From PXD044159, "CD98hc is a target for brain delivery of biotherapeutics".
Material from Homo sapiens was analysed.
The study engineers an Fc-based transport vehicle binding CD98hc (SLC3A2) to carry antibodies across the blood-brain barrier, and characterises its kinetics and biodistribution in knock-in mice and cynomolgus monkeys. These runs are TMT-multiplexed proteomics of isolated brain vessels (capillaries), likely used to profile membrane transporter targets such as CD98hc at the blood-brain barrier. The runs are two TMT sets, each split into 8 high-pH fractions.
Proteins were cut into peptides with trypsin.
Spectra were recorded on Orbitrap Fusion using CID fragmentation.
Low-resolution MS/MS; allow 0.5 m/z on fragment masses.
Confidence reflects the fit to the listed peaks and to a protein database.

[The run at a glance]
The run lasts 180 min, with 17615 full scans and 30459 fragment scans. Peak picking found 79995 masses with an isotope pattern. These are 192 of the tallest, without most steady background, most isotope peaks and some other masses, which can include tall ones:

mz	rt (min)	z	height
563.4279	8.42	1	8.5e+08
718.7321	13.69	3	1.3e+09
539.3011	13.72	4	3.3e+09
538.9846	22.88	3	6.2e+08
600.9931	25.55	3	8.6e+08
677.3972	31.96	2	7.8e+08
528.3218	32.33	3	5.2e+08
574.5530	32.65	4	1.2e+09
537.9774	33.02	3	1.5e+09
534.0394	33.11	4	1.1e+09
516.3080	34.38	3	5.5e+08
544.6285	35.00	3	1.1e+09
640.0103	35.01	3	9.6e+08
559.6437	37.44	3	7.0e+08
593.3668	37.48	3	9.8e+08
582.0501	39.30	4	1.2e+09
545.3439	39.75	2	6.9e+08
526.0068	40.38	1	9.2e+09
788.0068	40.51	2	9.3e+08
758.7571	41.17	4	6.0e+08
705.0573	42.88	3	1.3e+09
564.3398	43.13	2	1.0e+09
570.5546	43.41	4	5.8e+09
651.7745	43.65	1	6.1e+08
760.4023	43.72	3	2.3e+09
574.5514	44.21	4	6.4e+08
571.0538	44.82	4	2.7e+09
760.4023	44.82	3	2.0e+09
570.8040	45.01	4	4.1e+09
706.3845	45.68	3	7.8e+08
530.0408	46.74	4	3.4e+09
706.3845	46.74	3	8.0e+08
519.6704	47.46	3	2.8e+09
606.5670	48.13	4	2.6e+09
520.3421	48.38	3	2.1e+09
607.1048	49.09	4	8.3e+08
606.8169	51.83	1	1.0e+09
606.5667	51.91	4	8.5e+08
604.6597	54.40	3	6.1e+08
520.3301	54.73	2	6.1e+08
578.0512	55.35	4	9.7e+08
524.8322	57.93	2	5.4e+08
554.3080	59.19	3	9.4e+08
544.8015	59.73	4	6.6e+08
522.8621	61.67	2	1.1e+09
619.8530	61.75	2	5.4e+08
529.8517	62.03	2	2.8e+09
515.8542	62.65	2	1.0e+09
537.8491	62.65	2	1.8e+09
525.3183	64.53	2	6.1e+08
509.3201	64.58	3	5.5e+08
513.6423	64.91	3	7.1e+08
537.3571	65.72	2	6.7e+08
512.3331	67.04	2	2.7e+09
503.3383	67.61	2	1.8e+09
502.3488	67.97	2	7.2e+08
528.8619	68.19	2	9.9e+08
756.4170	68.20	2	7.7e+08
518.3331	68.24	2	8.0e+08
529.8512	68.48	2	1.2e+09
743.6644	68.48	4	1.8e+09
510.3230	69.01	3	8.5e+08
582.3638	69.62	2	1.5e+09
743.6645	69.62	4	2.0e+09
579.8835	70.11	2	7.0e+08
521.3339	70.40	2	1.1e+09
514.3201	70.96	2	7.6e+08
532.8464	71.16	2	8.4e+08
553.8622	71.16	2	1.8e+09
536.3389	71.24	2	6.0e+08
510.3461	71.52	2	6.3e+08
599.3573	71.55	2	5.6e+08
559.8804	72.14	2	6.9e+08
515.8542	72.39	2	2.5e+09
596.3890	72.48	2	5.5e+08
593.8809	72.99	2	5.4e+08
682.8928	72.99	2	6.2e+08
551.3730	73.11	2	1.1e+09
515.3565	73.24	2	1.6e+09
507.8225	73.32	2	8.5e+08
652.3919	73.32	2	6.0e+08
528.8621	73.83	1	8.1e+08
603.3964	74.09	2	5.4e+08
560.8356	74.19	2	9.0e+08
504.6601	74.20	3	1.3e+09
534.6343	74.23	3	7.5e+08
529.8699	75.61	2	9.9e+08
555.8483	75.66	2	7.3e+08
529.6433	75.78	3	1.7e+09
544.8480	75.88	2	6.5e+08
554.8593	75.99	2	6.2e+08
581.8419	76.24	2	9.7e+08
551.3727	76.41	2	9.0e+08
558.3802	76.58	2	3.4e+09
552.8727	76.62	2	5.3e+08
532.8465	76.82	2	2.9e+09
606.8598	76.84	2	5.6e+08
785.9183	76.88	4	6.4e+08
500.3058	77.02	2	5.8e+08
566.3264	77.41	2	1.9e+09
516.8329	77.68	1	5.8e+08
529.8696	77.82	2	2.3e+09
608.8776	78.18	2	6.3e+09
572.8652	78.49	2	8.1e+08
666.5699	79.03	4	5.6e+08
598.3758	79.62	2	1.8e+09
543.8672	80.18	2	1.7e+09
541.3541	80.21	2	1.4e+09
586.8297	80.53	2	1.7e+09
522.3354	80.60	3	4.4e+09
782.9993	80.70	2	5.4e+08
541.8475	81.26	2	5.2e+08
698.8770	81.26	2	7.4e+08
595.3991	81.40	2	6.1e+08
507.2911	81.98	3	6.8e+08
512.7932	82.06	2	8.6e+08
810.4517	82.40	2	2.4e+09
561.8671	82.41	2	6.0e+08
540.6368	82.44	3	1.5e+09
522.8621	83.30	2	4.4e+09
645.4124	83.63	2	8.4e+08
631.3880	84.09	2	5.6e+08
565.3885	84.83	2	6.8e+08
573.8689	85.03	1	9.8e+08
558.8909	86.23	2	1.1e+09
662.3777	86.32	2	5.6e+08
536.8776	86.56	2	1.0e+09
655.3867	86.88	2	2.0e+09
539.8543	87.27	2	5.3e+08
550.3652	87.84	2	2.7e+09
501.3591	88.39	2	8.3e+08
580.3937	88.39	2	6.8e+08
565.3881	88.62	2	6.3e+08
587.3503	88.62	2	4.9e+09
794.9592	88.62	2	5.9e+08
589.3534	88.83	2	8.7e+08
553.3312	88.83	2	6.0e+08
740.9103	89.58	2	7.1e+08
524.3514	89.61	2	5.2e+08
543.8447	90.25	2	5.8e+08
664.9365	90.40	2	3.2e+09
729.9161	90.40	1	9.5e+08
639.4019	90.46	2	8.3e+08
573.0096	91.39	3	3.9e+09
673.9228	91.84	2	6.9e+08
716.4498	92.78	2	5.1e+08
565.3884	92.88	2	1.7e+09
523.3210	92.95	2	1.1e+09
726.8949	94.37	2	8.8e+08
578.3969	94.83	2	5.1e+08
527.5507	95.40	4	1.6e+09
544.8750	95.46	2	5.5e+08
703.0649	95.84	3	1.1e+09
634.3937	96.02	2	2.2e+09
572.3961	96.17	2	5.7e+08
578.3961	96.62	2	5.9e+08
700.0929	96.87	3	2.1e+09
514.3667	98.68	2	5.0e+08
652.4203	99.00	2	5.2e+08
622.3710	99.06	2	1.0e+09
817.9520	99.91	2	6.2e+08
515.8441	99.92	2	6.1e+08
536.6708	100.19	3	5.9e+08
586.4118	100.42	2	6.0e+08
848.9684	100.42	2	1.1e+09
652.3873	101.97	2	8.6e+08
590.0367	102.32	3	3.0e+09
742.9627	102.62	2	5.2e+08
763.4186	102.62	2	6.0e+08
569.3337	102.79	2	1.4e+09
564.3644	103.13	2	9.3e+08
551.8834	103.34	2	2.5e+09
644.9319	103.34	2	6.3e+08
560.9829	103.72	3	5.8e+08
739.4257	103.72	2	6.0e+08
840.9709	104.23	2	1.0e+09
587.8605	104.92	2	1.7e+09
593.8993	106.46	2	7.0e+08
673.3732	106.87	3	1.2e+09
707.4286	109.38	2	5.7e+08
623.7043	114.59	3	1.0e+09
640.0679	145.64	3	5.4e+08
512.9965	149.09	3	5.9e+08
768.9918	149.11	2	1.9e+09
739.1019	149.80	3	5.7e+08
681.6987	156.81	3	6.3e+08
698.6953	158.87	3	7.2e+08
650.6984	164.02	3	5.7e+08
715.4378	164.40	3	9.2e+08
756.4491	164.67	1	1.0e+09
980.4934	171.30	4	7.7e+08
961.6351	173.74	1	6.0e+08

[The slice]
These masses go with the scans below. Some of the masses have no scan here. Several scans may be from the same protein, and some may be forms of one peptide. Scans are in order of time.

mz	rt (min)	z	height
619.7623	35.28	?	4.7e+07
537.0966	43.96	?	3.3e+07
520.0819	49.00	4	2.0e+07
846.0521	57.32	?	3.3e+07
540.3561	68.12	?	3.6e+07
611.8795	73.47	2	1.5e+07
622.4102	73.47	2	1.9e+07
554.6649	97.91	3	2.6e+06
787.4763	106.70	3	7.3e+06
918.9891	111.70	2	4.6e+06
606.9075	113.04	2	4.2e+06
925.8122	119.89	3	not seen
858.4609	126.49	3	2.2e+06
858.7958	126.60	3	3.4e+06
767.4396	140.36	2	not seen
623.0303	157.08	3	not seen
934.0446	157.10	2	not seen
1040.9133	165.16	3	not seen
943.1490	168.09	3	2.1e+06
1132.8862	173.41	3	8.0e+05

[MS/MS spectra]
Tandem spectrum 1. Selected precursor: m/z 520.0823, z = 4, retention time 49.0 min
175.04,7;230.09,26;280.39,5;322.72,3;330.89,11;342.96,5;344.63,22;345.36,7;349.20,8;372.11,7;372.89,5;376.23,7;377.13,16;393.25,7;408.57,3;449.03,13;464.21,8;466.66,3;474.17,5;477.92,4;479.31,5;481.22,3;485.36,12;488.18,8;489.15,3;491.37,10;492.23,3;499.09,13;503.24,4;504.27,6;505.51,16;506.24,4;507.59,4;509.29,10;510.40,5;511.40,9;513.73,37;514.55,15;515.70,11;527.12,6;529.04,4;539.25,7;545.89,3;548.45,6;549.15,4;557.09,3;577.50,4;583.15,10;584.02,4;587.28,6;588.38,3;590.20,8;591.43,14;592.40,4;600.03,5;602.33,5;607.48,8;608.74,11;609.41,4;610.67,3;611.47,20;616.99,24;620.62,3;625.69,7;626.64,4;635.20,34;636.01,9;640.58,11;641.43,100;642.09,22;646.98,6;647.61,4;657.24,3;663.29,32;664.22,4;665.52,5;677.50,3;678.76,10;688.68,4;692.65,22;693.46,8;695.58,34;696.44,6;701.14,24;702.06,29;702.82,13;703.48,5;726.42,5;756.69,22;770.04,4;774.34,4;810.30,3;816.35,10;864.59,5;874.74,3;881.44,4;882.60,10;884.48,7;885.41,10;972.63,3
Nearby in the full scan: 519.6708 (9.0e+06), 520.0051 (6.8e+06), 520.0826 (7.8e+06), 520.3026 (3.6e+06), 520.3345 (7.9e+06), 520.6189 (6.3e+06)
Proposed peptide: [TMT6plex]-TK[TMT6plex]PPVAEK[TMT6plex]PPVAR
Conf.: very high
Protein: NHS-like protein 2 (NHSL2, Q5HYW2)
Fragment annotation: y1 175.04 | y5 539.25 | y6^2+ 449.03 | y11^2+ 695.58 | y11^3+ 464.21 | b4 882.60 | b5^2+ 491.37 | b7^2+ 591.43 | b12^3+ 635.20 | y7^2+ or b8^3+ 513.73

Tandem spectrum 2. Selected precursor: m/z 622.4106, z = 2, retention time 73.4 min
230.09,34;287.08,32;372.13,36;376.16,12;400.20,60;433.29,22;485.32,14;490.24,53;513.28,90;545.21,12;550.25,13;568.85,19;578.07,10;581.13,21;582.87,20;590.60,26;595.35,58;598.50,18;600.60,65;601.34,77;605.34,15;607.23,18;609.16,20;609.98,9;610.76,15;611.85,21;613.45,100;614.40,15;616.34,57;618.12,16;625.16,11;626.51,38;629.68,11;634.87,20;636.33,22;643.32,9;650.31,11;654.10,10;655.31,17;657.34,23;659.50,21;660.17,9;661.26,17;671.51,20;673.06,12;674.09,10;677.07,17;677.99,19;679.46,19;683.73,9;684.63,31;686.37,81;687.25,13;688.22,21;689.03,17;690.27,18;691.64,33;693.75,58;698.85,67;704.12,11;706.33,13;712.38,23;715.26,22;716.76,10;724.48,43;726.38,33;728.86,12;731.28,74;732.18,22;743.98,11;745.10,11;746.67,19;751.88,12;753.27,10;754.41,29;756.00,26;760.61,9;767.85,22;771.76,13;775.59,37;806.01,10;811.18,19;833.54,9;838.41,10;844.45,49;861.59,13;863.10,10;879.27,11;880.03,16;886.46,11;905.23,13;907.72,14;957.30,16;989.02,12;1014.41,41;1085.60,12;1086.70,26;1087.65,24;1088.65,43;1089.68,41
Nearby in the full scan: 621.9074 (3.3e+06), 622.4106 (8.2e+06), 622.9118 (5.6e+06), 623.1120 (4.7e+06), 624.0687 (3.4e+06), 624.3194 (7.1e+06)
Proposed peptide: [TMT6plex]-GIIIQGGK[TMT6plex]
Conf.: very high
Protein: Neuropilin-1 (NRP1, O14786)
Fragment annotation: y1 376.16 | y2 433.29 | y3 490.24 | y5 731.28 | y6 844.45 | b1 287.08 | b2 400.20 | b3 513.28 | b4 626.51 | b5 754.41 | a2 372.13 | a3 485.32 | p-H2O^2+ 613.45 | y5 iso1 732.18

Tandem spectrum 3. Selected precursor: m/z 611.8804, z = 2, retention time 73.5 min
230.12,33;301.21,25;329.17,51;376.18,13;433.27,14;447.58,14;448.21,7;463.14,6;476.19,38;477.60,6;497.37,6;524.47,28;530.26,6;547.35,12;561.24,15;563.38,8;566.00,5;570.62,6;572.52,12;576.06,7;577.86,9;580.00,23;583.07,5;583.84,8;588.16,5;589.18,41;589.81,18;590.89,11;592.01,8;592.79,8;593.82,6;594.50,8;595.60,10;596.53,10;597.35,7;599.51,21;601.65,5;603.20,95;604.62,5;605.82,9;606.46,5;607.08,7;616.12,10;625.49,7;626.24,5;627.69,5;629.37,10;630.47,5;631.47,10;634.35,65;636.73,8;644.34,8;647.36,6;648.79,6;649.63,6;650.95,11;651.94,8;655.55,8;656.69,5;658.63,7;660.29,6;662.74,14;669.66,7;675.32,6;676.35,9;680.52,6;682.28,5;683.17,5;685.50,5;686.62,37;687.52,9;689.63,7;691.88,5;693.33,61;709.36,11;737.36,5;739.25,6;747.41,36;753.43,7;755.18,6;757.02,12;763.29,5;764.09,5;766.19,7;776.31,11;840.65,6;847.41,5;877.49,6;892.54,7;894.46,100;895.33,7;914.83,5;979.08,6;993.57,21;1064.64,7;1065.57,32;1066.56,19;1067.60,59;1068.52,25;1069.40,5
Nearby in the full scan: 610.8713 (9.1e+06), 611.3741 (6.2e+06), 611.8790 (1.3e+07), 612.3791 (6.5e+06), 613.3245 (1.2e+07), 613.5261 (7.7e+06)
Proposed peptide: [TMT6plex]-VFISNGK[TMT6plex]
Conf.: high
Could also be: [TMT6plex]-VFLSNGK[TMT6plex] [very low]
Protein: ATP-binding cassette sub-family A member 9 (ABCA9, Q8IUA7) (or a close relative)
Fragment annotation for the leading candidate: y1 376.18 | y2 433.27 | y3 547.35 | y4 634.35 | y5 747.41 | y6 894.46 | b1 329.17 | b2 476.19 | b3 589.18 | b4 676.35 | b6 847.41 | y3-NH3 530.26 | y6-NH3 877.49 | a1 301.21 | a2 448.21 | a3 561.24 | p-H2O^2+ 603.20 | y6 iso1 895.33

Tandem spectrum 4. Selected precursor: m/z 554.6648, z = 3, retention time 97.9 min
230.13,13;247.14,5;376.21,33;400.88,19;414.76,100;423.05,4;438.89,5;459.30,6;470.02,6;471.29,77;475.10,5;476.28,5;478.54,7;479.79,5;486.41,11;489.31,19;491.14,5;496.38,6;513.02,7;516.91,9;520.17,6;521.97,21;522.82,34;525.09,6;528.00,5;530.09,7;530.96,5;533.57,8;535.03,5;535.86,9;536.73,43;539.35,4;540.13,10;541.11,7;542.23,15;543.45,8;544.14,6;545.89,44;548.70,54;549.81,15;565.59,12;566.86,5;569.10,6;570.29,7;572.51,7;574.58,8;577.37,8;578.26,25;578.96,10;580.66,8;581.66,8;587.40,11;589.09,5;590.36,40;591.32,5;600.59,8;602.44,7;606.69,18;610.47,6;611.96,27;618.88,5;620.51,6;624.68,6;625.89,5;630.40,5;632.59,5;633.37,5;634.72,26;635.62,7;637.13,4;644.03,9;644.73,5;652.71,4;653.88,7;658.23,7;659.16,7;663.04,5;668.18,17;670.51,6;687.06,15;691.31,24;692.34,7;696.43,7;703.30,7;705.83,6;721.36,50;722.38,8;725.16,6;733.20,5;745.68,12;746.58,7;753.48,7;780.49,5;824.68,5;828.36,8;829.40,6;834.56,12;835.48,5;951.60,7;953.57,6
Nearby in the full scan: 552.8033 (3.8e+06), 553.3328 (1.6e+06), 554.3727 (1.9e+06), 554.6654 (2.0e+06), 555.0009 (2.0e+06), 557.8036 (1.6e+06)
Proposed peptide: [TMT6plex]-QYVAHIMTLK[TMT6plex]
Conf.: high
Protein: Intermembrane lipid transfer protein VPS13C (VPS13C, Q709C8)
Fragment annotation: y1 376.21 | y2 489.31 | y3 590.36 | y4 721.36 | y5 834.56 | y6^2+ 486.41 | y7^2+ 521.97 | b4 691.31 | b5 828.36 | b5^2+ 414.76 | b7^2+ 536.73 | b8^2+ 587.40 | b8-H2O^2+ 578.26 | b6^2+ or y2-H2O 471.29 | b9^2+ or y9-H2O^2+ 644.03 | p-H2O^3+ 548.70 | y3 iso1 591.32 | b4 iso1 692.34 | y4 iso1 722.38 | y5 iso1 835.48

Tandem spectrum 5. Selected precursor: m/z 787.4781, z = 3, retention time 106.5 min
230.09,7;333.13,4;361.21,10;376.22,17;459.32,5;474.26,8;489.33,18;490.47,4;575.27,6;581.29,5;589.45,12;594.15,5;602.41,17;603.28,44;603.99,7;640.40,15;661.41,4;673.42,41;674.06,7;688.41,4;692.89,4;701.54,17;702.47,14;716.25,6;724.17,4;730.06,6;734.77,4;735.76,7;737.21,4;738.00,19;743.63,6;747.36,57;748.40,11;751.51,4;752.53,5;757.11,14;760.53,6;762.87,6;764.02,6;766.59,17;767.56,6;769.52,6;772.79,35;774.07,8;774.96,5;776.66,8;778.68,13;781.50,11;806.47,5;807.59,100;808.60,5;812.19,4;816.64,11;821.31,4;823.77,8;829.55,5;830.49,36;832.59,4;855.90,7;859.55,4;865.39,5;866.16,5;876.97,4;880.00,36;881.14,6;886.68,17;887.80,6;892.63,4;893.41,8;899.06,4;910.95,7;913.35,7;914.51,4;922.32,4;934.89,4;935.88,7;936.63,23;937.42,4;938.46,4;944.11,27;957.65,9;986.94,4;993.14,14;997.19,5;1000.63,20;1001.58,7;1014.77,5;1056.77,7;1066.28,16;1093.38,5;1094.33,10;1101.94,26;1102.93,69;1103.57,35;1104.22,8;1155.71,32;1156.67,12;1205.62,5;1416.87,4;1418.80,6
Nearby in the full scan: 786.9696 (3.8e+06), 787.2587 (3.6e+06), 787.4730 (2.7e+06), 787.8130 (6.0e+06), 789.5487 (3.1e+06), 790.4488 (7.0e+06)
Proposed peptide: [TMT6plex]-MITGDTK[TMT6plex]PTAGQVILK[TMT6plex]
Conf.: very high
Protein: ATP-binding cassette sub-family A member 9 (ABCA9, Q8IUA7)
Fragment annotation: y1 376.22 | y2 489.33 | y3 602.41 | y4 701.54 | y5 829.55 | y6 886.68 | y7 957.65 | y9 1155.71 | y10^2+ 757.11 | y11^2+ 807.59 | y14^2+ 944.11 | y15^2+ 1000.63 | b1 361.21 | b2 474.26 | b3 575.27 | b5 747.36 | b7 1205.62 | b7^2+ 603.28 | b10^2+ 738.00 | b11^2+ 766.59 | b12^2+ 830.49 | b13^2+ 880.00 | b14^2+ 936.63 | b15^2+ 993.14 | a1 333.13 | p-H2O^3+ 781.50 | y2 iso1 490.47 | b5 iso1 748.40 | y6 iso1 887.80 | y9 iso1 1156.67

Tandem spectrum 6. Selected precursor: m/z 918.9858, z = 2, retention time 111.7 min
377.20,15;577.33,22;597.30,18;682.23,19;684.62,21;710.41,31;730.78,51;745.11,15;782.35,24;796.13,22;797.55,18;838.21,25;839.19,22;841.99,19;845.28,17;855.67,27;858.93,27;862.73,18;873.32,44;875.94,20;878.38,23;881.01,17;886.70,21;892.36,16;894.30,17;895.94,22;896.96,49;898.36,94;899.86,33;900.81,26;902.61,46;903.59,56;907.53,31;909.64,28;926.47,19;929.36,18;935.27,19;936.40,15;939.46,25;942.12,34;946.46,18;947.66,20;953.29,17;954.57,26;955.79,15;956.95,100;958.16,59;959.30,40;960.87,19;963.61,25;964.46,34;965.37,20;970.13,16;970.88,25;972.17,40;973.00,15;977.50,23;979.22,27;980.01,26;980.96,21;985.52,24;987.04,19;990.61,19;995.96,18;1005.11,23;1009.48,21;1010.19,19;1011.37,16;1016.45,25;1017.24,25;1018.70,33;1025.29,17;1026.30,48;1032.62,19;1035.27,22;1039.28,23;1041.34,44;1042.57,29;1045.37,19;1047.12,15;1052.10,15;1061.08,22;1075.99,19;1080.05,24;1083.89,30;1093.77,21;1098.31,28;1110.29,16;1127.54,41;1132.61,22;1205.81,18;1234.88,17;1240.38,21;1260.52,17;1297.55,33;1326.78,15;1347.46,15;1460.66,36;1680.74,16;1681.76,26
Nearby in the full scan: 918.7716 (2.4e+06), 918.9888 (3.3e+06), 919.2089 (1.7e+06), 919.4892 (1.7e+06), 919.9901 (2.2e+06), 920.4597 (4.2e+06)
Proposed peptide: [TMT6plex]-FYGLYC[Carbamidomethyl]VQSGGK[TMT6plex]
Conf.: high
Protein: Phosphatidylinositol 4-phosphate 5-kinase type-1 gamma (PIP5K1C, O60331)
Fragment annotation: y4 577.33 | y7 964.46 | y8 1127.54 | y10 1297.55 | y11 1460.66 | y11^2+ 730.78 | b1 377.20 | b3 597.30 | b4 710.41 | b5 873.32 | b7 1132.61 | b8 1260.52 | y7-H2O 946.46 | y7 iso1 965.37

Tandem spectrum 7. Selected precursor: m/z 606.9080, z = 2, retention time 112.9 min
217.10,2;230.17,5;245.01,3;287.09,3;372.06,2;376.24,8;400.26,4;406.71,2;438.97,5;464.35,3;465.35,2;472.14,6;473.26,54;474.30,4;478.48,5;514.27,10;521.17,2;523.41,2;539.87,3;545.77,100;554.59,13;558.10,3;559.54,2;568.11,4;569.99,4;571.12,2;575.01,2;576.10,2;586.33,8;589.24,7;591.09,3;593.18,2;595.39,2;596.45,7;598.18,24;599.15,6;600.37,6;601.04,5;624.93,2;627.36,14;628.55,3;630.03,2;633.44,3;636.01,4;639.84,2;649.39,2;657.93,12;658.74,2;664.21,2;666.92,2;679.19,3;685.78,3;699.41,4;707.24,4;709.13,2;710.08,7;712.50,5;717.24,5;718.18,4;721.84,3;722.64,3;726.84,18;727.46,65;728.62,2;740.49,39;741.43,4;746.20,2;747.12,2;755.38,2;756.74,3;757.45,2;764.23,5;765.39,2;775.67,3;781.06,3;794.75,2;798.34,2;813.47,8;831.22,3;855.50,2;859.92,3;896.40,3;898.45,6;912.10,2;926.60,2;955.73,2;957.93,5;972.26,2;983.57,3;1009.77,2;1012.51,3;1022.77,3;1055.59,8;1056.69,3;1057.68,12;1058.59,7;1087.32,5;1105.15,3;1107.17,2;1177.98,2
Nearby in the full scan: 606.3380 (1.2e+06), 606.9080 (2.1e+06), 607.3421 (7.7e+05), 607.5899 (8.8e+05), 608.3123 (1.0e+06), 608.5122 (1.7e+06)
Proposed peptide: [TMT6plex]-GLNLLPK[TMT6plex]
Conf.: very high
Protein: Angiopoietin-1 receptor (TEK, Q02763)
Fragment annotation: y1 376.24 | y2 473.26 | y3 586.33 | y4 699.41 | y5 813.47 | y6 926.60 | b1 287.09 | b2 400.26 | b3 514.27 | b4 627.36 | b5 740.49 | a5 712.50 | p-H2O^2+ 598.18 | y2 iso1 474.30 | b4 iso1 628.55 | b5 iso1 741.43

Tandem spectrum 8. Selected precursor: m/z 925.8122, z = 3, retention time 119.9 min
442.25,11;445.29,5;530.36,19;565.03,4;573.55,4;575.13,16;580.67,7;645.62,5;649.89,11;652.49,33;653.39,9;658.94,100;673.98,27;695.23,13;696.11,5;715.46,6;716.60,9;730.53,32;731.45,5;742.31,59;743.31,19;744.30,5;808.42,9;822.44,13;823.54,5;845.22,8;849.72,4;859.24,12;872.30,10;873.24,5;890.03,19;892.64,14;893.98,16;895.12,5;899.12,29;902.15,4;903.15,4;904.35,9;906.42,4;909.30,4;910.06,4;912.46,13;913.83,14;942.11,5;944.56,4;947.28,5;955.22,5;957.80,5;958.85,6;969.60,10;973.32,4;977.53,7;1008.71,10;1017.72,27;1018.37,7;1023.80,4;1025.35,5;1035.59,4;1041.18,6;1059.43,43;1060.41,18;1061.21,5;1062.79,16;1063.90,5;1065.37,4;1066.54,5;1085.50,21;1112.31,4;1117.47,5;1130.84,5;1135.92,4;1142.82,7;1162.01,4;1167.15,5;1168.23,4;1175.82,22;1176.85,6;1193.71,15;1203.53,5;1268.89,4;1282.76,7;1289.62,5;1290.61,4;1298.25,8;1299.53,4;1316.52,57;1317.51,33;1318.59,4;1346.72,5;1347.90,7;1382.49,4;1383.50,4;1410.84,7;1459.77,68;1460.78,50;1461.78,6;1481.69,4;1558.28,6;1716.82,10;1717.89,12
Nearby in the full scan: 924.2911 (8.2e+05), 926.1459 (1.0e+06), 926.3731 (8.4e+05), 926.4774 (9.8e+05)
Proposed peptide: [TMT6plex]-IVPLP[Oxidation]GPP[Oxidation]GAEGLP[Oxidation]GSP[Oxidation]GFP[Oxidation]GPQGDR
Conf.: moderate
Protein: Collagen alpha-1(IV) chain (COL4A1, P02462), if the peptide is right
Fragment annotation: y7 742.31 | y10 1059.43 | y10^2+ 530.36 | y12 1203.53 | y13 1316.52 | y13^2+ 658.94 | y14^2+ 715.46 | y16^2+ 808.42 | y20^2+ 977.53 | y22^2+ 1062.79 | b2 442.25 | b4 652.49 | b6 822.44 | b11 1289.62 | b12 1346.72 | b12^2+ 673.98 | b13 1459.77 | b13^2+ 730.53 | b16 1716.82 | b16^2+ 859.24 | b19^2+ 1017.72 | y13-NH3 1299.53 | y13-H2O^2+ 649.89 | b19-H2O^2+ 1008.71 | y8-NH3 or y18^2+ 872.30 | b4 iso1 653.39 | y7 iso1 743.31 | b6 iso1 823.54 | y10 iso1 1060.41 | b11 iso1 1290.61 | y13 iso1 1317.51 | b13 iso1 1460.78 | b16 iso1 1717.89

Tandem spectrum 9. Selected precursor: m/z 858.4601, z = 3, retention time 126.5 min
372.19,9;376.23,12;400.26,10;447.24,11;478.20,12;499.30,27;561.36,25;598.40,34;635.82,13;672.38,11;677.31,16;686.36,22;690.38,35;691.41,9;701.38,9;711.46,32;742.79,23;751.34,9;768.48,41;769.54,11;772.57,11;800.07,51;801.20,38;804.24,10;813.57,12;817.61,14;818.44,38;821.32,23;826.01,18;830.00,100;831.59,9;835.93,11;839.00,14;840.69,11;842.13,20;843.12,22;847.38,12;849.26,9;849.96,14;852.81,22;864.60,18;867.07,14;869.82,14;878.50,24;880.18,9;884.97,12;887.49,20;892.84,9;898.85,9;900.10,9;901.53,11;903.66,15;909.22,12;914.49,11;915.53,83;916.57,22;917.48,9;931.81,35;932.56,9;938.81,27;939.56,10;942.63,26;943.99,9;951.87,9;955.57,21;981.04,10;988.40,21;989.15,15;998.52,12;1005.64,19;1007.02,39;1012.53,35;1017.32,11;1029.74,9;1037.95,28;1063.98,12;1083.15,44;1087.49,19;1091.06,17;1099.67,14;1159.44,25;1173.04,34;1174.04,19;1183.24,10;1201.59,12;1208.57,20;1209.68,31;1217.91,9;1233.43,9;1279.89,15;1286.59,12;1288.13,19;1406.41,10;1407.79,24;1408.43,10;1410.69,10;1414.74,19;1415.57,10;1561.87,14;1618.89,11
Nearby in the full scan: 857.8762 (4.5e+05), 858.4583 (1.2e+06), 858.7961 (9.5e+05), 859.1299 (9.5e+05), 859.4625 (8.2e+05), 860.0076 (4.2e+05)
Proposed peptide: [TMT6plex]-GLVVLGFPC[Carbamidomethyl]NQFGHQENAK[TMT6plex]
Conf.: very high
Protein: Glutathione peroxidase 1 (GPX1, P07203)
Fragment annotation: y1 376.23 | y2 447.24 | y3 561.36 | y4 690.38 | y5 818.44 | y6 955.57 | y6^2+ 478.20 | y7 1012.53 | y8 1159.44 | y10^2+ 701.38 | y12^2+ 830.00 | y13^2+ 903.66 | y14^2+ 931.81 | y15^2+ 988.40 | y16^2+ 1037.95 | y17^2+ 1087.49 | b2 400.26 | b3 499.30 | b4 598.40 | b5 711.46 | b6 768.48 | b7 915.53 | b11 1414.74 | b12 1561.87 | b13 1618.89 | b14^2+ 878.50 | b15^2+ 942.63 | b16^2+ 1007.02 | b17^2+ 1063.98 | b18^2+ 1099.67 | y4-H2O 672.38 | b12-H2O^2+ or y11-H2O^2+ 772.57 | y4 iso1 691.41 | b6 iso1 769.54 | b7 iso1 916.57 | b11 iso1 1415.57

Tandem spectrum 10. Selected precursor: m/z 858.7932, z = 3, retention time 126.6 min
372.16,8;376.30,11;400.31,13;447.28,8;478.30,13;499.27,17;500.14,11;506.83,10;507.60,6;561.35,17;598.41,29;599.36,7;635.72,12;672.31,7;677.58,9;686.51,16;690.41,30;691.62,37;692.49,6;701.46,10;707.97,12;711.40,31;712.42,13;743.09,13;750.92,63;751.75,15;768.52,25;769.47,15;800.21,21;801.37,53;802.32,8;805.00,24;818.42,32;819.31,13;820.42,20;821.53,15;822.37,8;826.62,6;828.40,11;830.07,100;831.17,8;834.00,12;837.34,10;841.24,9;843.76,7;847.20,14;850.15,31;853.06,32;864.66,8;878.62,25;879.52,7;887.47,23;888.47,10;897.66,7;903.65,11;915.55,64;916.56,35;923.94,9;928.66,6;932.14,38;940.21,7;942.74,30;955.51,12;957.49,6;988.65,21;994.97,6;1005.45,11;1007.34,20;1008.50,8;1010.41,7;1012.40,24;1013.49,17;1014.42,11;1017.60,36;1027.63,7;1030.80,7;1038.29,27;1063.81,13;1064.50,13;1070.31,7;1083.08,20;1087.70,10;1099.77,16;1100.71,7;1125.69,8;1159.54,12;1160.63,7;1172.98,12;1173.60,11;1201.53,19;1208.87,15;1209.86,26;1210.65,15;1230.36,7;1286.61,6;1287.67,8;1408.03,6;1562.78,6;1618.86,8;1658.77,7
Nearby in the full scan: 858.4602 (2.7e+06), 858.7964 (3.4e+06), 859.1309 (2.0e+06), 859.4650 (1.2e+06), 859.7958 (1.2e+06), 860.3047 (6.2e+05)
Proposed peptide: [TMT6plex]-GLVVLGFPC[Carbamidomethyl]NQFGHQENAK[TMT6plex] with an M+1 precursor
Conf.: high
Protein: Glutathione peroxidase 1 (GPX1, P07203)
Fragment annotation: y1 376.30 | y2 447.28 | y3 561.35 | y4 690.41 | y5 818.42 | y6 955.51 | y6^2+ 478.30 | y7 1012.40 | y8 1159.54 | y9 1287.67 | y10^2+ 701.46 | y12 1658.77 | y12^2+ 830.07 | y13^2+ 903.65 | y14^2+ 932.14 | y15^2+ 988.65 | y16^2+ 1038.29 | y17^2+ 1087.70 | b2 400.31 | b3 499.27 | b4 598.41 | b5 711.40 | b6 768.52 | b7 915.55 | b10 1286.61 | b11^2+ 707.97 | b13 1618.86 | b14^2+ 878.62 | b15^2+ 942.74 | b17^2+ 1064.50 | b18^2+ 1099.77 | y4-H2O 672.31 | b7-H2O 897.66 | a2 372.16 | y7^2+ or b8^2+ 506.83 | y5-NH3 or b13-H2O^2+ 801.37 | b4 iso1 599.36 | b5 iso1 712.42 | b6 iso1 769.47 | y5 iso1 819.31 | b7 iso1 916.56 | y7 iso1 1013.49 | y8 iso1 1160.63

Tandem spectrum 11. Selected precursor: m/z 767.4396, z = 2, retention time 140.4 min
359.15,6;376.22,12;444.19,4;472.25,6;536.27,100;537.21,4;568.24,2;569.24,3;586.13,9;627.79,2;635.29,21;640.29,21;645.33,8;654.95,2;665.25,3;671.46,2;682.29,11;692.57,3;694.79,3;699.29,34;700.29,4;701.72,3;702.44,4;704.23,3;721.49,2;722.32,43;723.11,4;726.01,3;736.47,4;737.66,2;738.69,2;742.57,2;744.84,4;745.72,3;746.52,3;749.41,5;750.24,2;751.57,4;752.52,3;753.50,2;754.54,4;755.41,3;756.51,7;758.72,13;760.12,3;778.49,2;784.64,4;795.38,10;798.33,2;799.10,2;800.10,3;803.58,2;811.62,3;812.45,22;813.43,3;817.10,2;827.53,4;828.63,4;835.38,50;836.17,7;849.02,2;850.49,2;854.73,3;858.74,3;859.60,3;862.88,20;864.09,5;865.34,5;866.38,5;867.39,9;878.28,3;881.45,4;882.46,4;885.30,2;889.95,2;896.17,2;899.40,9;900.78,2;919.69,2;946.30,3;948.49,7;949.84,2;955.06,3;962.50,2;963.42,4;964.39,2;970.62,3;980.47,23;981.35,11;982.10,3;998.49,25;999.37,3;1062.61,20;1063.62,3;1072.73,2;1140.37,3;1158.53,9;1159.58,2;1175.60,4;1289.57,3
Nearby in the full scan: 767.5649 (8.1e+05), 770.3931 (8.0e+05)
Proposed peptide: MININILSVC[Carbamidomethyl]K[TMT6plex]
Conf.: very high
Protein: Very-long-chain 3-oxoacyl-CoA reductase (HSD17B12, Q53GQ0)
Fragment annotation: y1 376.22 | y2 536.27 | y3 635.29 | y4 722.32 | y5 835.38 | y6 948.49 | y7 1062.61 | y8 1175.60 | b4 472.25 | b5 586.13 | b6 699.29 | b7 812.45 | b8 899.40 | b9 998.49 | b10 1158.53 | b5-H2O 568.24 | b5-NH3 569.24 | b6-NH3 682.29 | b7-NH3 795.38 | b8-H2O 881.45 | b8-NH3 882.46 | b9-H2O 980.47 | a4 444.19 | y2 iso1 537.21 | b6 iso1 700.29 | b7 iso1 813.43 | b9-H2O iso1 981.35 | b9 iso1 999.37 | y7 iso1 1063.62 | b10 iso1 1159.58

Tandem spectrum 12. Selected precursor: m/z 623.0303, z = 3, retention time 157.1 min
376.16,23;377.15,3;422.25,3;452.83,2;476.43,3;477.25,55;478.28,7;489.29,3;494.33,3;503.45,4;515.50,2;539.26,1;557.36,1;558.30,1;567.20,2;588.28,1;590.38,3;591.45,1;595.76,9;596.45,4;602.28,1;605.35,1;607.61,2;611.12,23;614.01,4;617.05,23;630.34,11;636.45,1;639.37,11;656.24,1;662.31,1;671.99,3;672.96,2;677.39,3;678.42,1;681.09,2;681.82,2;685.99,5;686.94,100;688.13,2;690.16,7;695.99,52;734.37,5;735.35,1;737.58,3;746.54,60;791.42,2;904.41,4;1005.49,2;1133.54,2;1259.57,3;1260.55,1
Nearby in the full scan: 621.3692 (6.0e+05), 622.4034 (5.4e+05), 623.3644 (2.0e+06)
Proposed peptide: [TMT6plex]-VWFELTQGSITK[TMT6plex]
Conf.: very high
Protein: Multimerin-2 (MMRN2, Q9H8L6)
Fragment annotation: y1 376.16 | y2 477.25 | y3 590.38 | y4 677.39 | y5 734.37 | b5 904.41 | b6 1005.49 | b6^2+ 503.45 | b7 1133.54 | b7^2+ 567.20 | b8^2+ 595.76 | b9^2+ 639.37 | b10^2+ 695.99 | b11^2+ 746.54 | b6-H2O^2+ 494.33 | b9-H2O 1259.57 | b9-H2O^2+ 630.34 | b10-H2O^2+ 686.94 | p-H2O^3+ 617.05 | y1 iso1 377.15 | y2 iso1 478.28 | y3 iso1 591.45 | y4 iso1 678.42 | y5 iso1 735.35

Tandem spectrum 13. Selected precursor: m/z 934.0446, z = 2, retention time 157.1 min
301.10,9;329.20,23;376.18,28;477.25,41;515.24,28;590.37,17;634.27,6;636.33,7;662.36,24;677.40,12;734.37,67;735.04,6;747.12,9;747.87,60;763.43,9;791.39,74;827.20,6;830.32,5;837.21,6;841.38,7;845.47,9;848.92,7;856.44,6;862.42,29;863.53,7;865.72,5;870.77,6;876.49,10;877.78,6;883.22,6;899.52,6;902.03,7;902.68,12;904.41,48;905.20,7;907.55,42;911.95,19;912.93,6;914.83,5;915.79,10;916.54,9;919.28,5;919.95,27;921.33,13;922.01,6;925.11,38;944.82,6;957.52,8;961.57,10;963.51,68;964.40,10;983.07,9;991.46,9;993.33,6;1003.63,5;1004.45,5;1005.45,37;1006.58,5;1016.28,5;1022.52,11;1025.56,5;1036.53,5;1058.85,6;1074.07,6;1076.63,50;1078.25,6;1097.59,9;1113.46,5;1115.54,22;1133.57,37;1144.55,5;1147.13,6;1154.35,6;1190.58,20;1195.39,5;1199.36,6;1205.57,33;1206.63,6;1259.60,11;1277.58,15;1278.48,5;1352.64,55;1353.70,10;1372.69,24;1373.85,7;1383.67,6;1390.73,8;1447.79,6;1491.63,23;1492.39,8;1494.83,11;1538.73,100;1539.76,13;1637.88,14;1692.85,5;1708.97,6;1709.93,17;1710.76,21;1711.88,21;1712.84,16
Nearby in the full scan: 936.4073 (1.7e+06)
Same neutral mass as scan 12, at another charge and at about the same time. Recurring here: scan 12's b5, b6, b7, y1, y2, y3, y4 and y5.
Proposed peptide: [TMT6plex]-VWFELTQGSITK[TMT6plex]
Conf.: very high
Protein: Multimerin-2 (MMRN2, Q9H8L6)
Fragment annotation: y1 376.18 | y2 477.25 | y3 590.37 | y4 677.40 | y5 734.37 | y6 862.42 | y7 963.51 | y8 1076.63 | y9 1205.57 | y10 1352.64 | y11 1538.73 | b1 329.20 | b2 515.24 | b3 662.36 | b4 791.39 | b5 904.41 | b6 1005.45 | b7 1133.57 | b8 1190.58 | b9 1277.58 | b10 1390.73 | b11 1491.63 | y6-NH3 845.47 | b7-H2O 1115.54 | b9-H2O 1259.60 | b10-H2O 1372.69 | a1 301.10 | a3 634.27 | a4 763.43 | a5 876.49 | p-H2O^2+ 925.11 | y6 iso1 863.53 | y7 iso1 964.40 | b6 iso1 1006.58 | y9 iso1 1206.63 | b9 iso1 1278.48 | y10 iso1 1353.70 | b10-H2O iso1 1373.85 | y11 iso1 1539.76

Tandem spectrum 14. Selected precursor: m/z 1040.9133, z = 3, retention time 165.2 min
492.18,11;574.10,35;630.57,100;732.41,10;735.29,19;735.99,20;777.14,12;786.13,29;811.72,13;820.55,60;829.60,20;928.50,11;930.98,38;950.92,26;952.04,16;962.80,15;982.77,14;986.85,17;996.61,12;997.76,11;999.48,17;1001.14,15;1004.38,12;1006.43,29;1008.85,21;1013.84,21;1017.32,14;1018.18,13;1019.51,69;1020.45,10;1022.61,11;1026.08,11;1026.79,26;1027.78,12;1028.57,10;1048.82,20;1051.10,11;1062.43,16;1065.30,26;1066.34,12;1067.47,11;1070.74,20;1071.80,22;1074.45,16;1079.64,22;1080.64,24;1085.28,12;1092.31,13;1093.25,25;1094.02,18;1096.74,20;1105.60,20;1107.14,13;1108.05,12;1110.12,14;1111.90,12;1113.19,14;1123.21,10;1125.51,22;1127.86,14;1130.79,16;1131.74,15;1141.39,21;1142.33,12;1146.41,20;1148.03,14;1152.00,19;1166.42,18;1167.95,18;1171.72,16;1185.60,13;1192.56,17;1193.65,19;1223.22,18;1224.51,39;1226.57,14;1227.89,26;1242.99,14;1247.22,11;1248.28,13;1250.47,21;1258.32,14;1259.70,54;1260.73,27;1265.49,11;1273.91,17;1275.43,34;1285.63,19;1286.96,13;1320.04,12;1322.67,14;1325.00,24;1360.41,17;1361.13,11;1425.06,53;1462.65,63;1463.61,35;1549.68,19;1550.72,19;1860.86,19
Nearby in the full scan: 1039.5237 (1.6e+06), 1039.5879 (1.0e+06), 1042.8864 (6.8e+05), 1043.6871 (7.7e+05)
Proposed peptide: [TMT6plex]-K[TMT6plex]PSVLYLPLTSPTAQMEAYVAEPR with an M+1 precursor
Conf.: very high
Protein: NHS-like protein 2 (NHSL2, Q5HYW2)
Fragment annotation: y9 1065.30 | y13 1462.65 | y14 1549.68 | y17 1860.86 | y17^2+ 930.98 | y20^2+ 1125.51 | b6^2+ 574.10 | b7 1259.70 | b7^2+ 630.57 | b10^2+ 786.13 | b11^2+ 829.60 | b13^2+ 928.50 | b19^2+ 1275.43 | b20^2+ 1325.00 | b21^2+ 1360.41 | b22^2+ 1425.06 | b15-H2O^2+ or b15-NH3^2+ 1019.51 | b18^2+ or y10 1193.65 | y9 iso1 1066.34 | b7 iso1 1260.73 | y13 iso1 1463.61 | y14 iso1 1550.72

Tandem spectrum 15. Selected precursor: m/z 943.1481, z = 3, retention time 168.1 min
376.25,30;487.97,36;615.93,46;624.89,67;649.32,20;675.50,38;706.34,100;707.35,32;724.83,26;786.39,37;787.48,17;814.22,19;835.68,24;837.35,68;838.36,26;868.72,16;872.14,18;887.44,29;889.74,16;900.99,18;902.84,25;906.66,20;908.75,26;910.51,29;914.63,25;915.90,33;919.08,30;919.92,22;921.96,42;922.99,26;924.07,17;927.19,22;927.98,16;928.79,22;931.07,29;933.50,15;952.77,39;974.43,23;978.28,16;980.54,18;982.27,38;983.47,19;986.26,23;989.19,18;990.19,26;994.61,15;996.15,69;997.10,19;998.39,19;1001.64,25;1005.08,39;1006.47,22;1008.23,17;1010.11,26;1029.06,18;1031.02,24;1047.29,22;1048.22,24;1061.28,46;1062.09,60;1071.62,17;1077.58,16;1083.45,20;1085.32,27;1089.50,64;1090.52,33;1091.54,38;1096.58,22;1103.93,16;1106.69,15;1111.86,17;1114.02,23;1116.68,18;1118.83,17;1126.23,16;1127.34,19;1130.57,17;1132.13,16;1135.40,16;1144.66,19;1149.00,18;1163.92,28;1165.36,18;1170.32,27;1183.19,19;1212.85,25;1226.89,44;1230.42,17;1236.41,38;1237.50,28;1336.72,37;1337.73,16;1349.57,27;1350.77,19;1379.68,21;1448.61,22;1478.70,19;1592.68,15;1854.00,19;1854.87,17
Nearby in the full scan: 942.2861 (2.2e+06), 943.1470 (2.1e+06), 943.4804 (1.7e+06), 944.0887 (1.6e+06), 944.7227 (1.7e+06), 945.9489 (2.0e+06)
Proposed peptide: [TMT6plex]-LQTTLTC[Carbamidomethyl]NSMVLFDHMGC[Carbamidomethyl]LK[TMT6plex]
Conf.: very high
Protein: DNA topoisomerase 2-beta (TOP2B, Q02880)
Fragment annotation: y1 376.25 | y3 649.32 | y4 706.34 | y5 837.35 | y6 974.43 | y6^2+ 487.97 | y7 1089.50 | y8 1236.41 | y9 1349.57 | y10 1448.61 | y10^2+ 724.83 | b5 786.39 | b6 887.44 | b9^2+ 624.89 | b10 1379.68 | b11 1478.70 | b14 1854.00 | b15^2+ 996.15 | b16^2+ 1061.28 | b19^2+ 1226.89 | y4 iso1 707.35 | b5 iso1 787.48 | y5 iso1 838.36 | y7 iso1 1090.52 | y8 iso1 1237.50 | b14 iso1 1854.87

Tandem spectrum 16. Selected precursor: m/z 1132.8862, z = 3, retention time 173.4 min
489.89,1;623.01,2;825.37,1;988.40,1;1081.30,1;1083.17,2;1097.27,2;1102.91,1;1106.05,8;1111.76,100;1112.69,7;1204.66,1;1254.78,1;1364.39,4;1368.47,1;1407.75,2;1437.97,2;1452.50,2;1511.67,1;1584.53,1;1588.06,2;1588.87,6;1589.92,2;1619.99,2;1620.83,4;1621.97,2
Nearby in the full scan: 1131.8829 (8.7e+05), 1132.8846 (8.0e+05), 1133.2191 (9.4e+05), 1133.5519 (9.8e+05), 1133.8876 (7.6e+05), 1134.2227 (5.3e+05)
Proposed peptide: [TMT6plex]-GTC[Carbamidomethyl]NYYANAYSFWLATIERSEM[Oxidation]FK[TMT6plex]
Conf.: high
Protein: Collagen alpha-1(IV) chain (COL4A1, P02462)
Fragment annotation: b5 825.37 | b6 988.40 | b9^2+ 623.01 | b21^2+ 1364.39

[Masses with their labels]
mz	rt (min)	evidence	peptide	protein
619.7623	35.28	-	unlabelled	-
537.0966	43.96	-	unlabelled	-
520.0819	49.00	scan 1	[TMT6plex]-TK[TMT6plex]PPVAEK[TMT6plex]PPVAR	NHSL2
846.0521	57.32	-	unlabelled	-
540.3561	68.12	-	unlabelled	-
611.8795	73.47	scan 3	[TMT6plex]-VFISNGK[TMT6plex]	ABCA9 (or a close relative)
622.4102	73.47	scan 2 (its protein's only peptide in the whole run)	[TMT6plex]-GIIIQGGK[TMT6plex]	NRP1 (rests on one peptide)
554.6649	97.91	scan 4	[TMT6plex]-QYVAHIMTLK[TMT6plex]	VPS13C
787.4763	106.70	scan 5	[TMT6plex]-MITGDTK[TMT6plex]PTAGQVILK[TMT6plex]	ABCA9
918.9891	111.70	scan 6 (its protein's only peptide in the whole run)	[TMT6plex]-FYGLYC[Carbamidomethyl]VQSGGK[TMT6plex]	PIP5K1C (rests on one peptide)
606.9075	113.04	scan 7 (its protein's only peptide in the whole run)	[TMT6plex]-GLNLLPK[TMT6plex]	TEK (rests on one peptide)
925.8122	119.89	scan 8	[TMT6plex]-IVPLP[Oxidation]GPP[Oxidation]GAEGLP[Oxidation]GSP[Oxidation]GFP[Oxidation]GPQGDR (uncertain)	COL4A1, if the peptide is right
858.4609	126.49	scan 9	[TMT6plex]-GLVVLGFPC[Carbamidomethyl]NQFGHQENAK[TMT6plex]	GPX1
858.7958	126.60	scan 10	[TMT6plex]-GLVVLGFPC[Carbamidomethyl]NQFGHQENAK[TMT6plex] with an M+1 precursor	GPX1
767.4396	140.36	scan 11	MININILSVC[Carbamidomethyl]K[TMT6plex]	HSD17B12
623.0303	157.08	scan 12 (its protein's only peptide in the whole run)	[TMT6plex]-VWFELTQGSITK[TMT6plex]	MMRN2 (rests on one peptide)
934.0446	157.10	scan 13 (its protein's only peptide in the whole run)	[TMT6plex]-VWFELTQGSITK[TMT6plex]	MMRN2 (rests on one peptide)
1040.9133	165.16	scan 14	[TMT6plex]-K[TMT6plex]PSVLYLPLTSPTAQMEAYVAEPR with an M+1 precursor	NHSL2
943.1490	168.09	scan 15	[TMT6plex]-LQTTLTC[Carbamidomethyl]NSMVLFDHMGC[Carbamidomethyl]LK[TMT6plex]	TOP2B
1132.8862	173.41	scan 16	[TMT6plex]-GTC[Carbamidomethyl]NYYANAYSFWLATIERSEM[Oxidation]FK[TMT6plex]	COL4A1

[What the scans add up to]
- Scans 1 and 14: 2 peptides of NHS-like protein 2 (NHSL2, Q5HYW2). These scans cover residues 867-879 and 1007-1030 of its 1225 residues.
- Scans 3 and 5: 2 peptides of ATP-binding cassette sub-family A member 9 (ABCA9, Q8IUA7). These scans cover residues 687-693 and 1338-1353 of its 1624 residues. 1 of the peptides could also come from a close relative.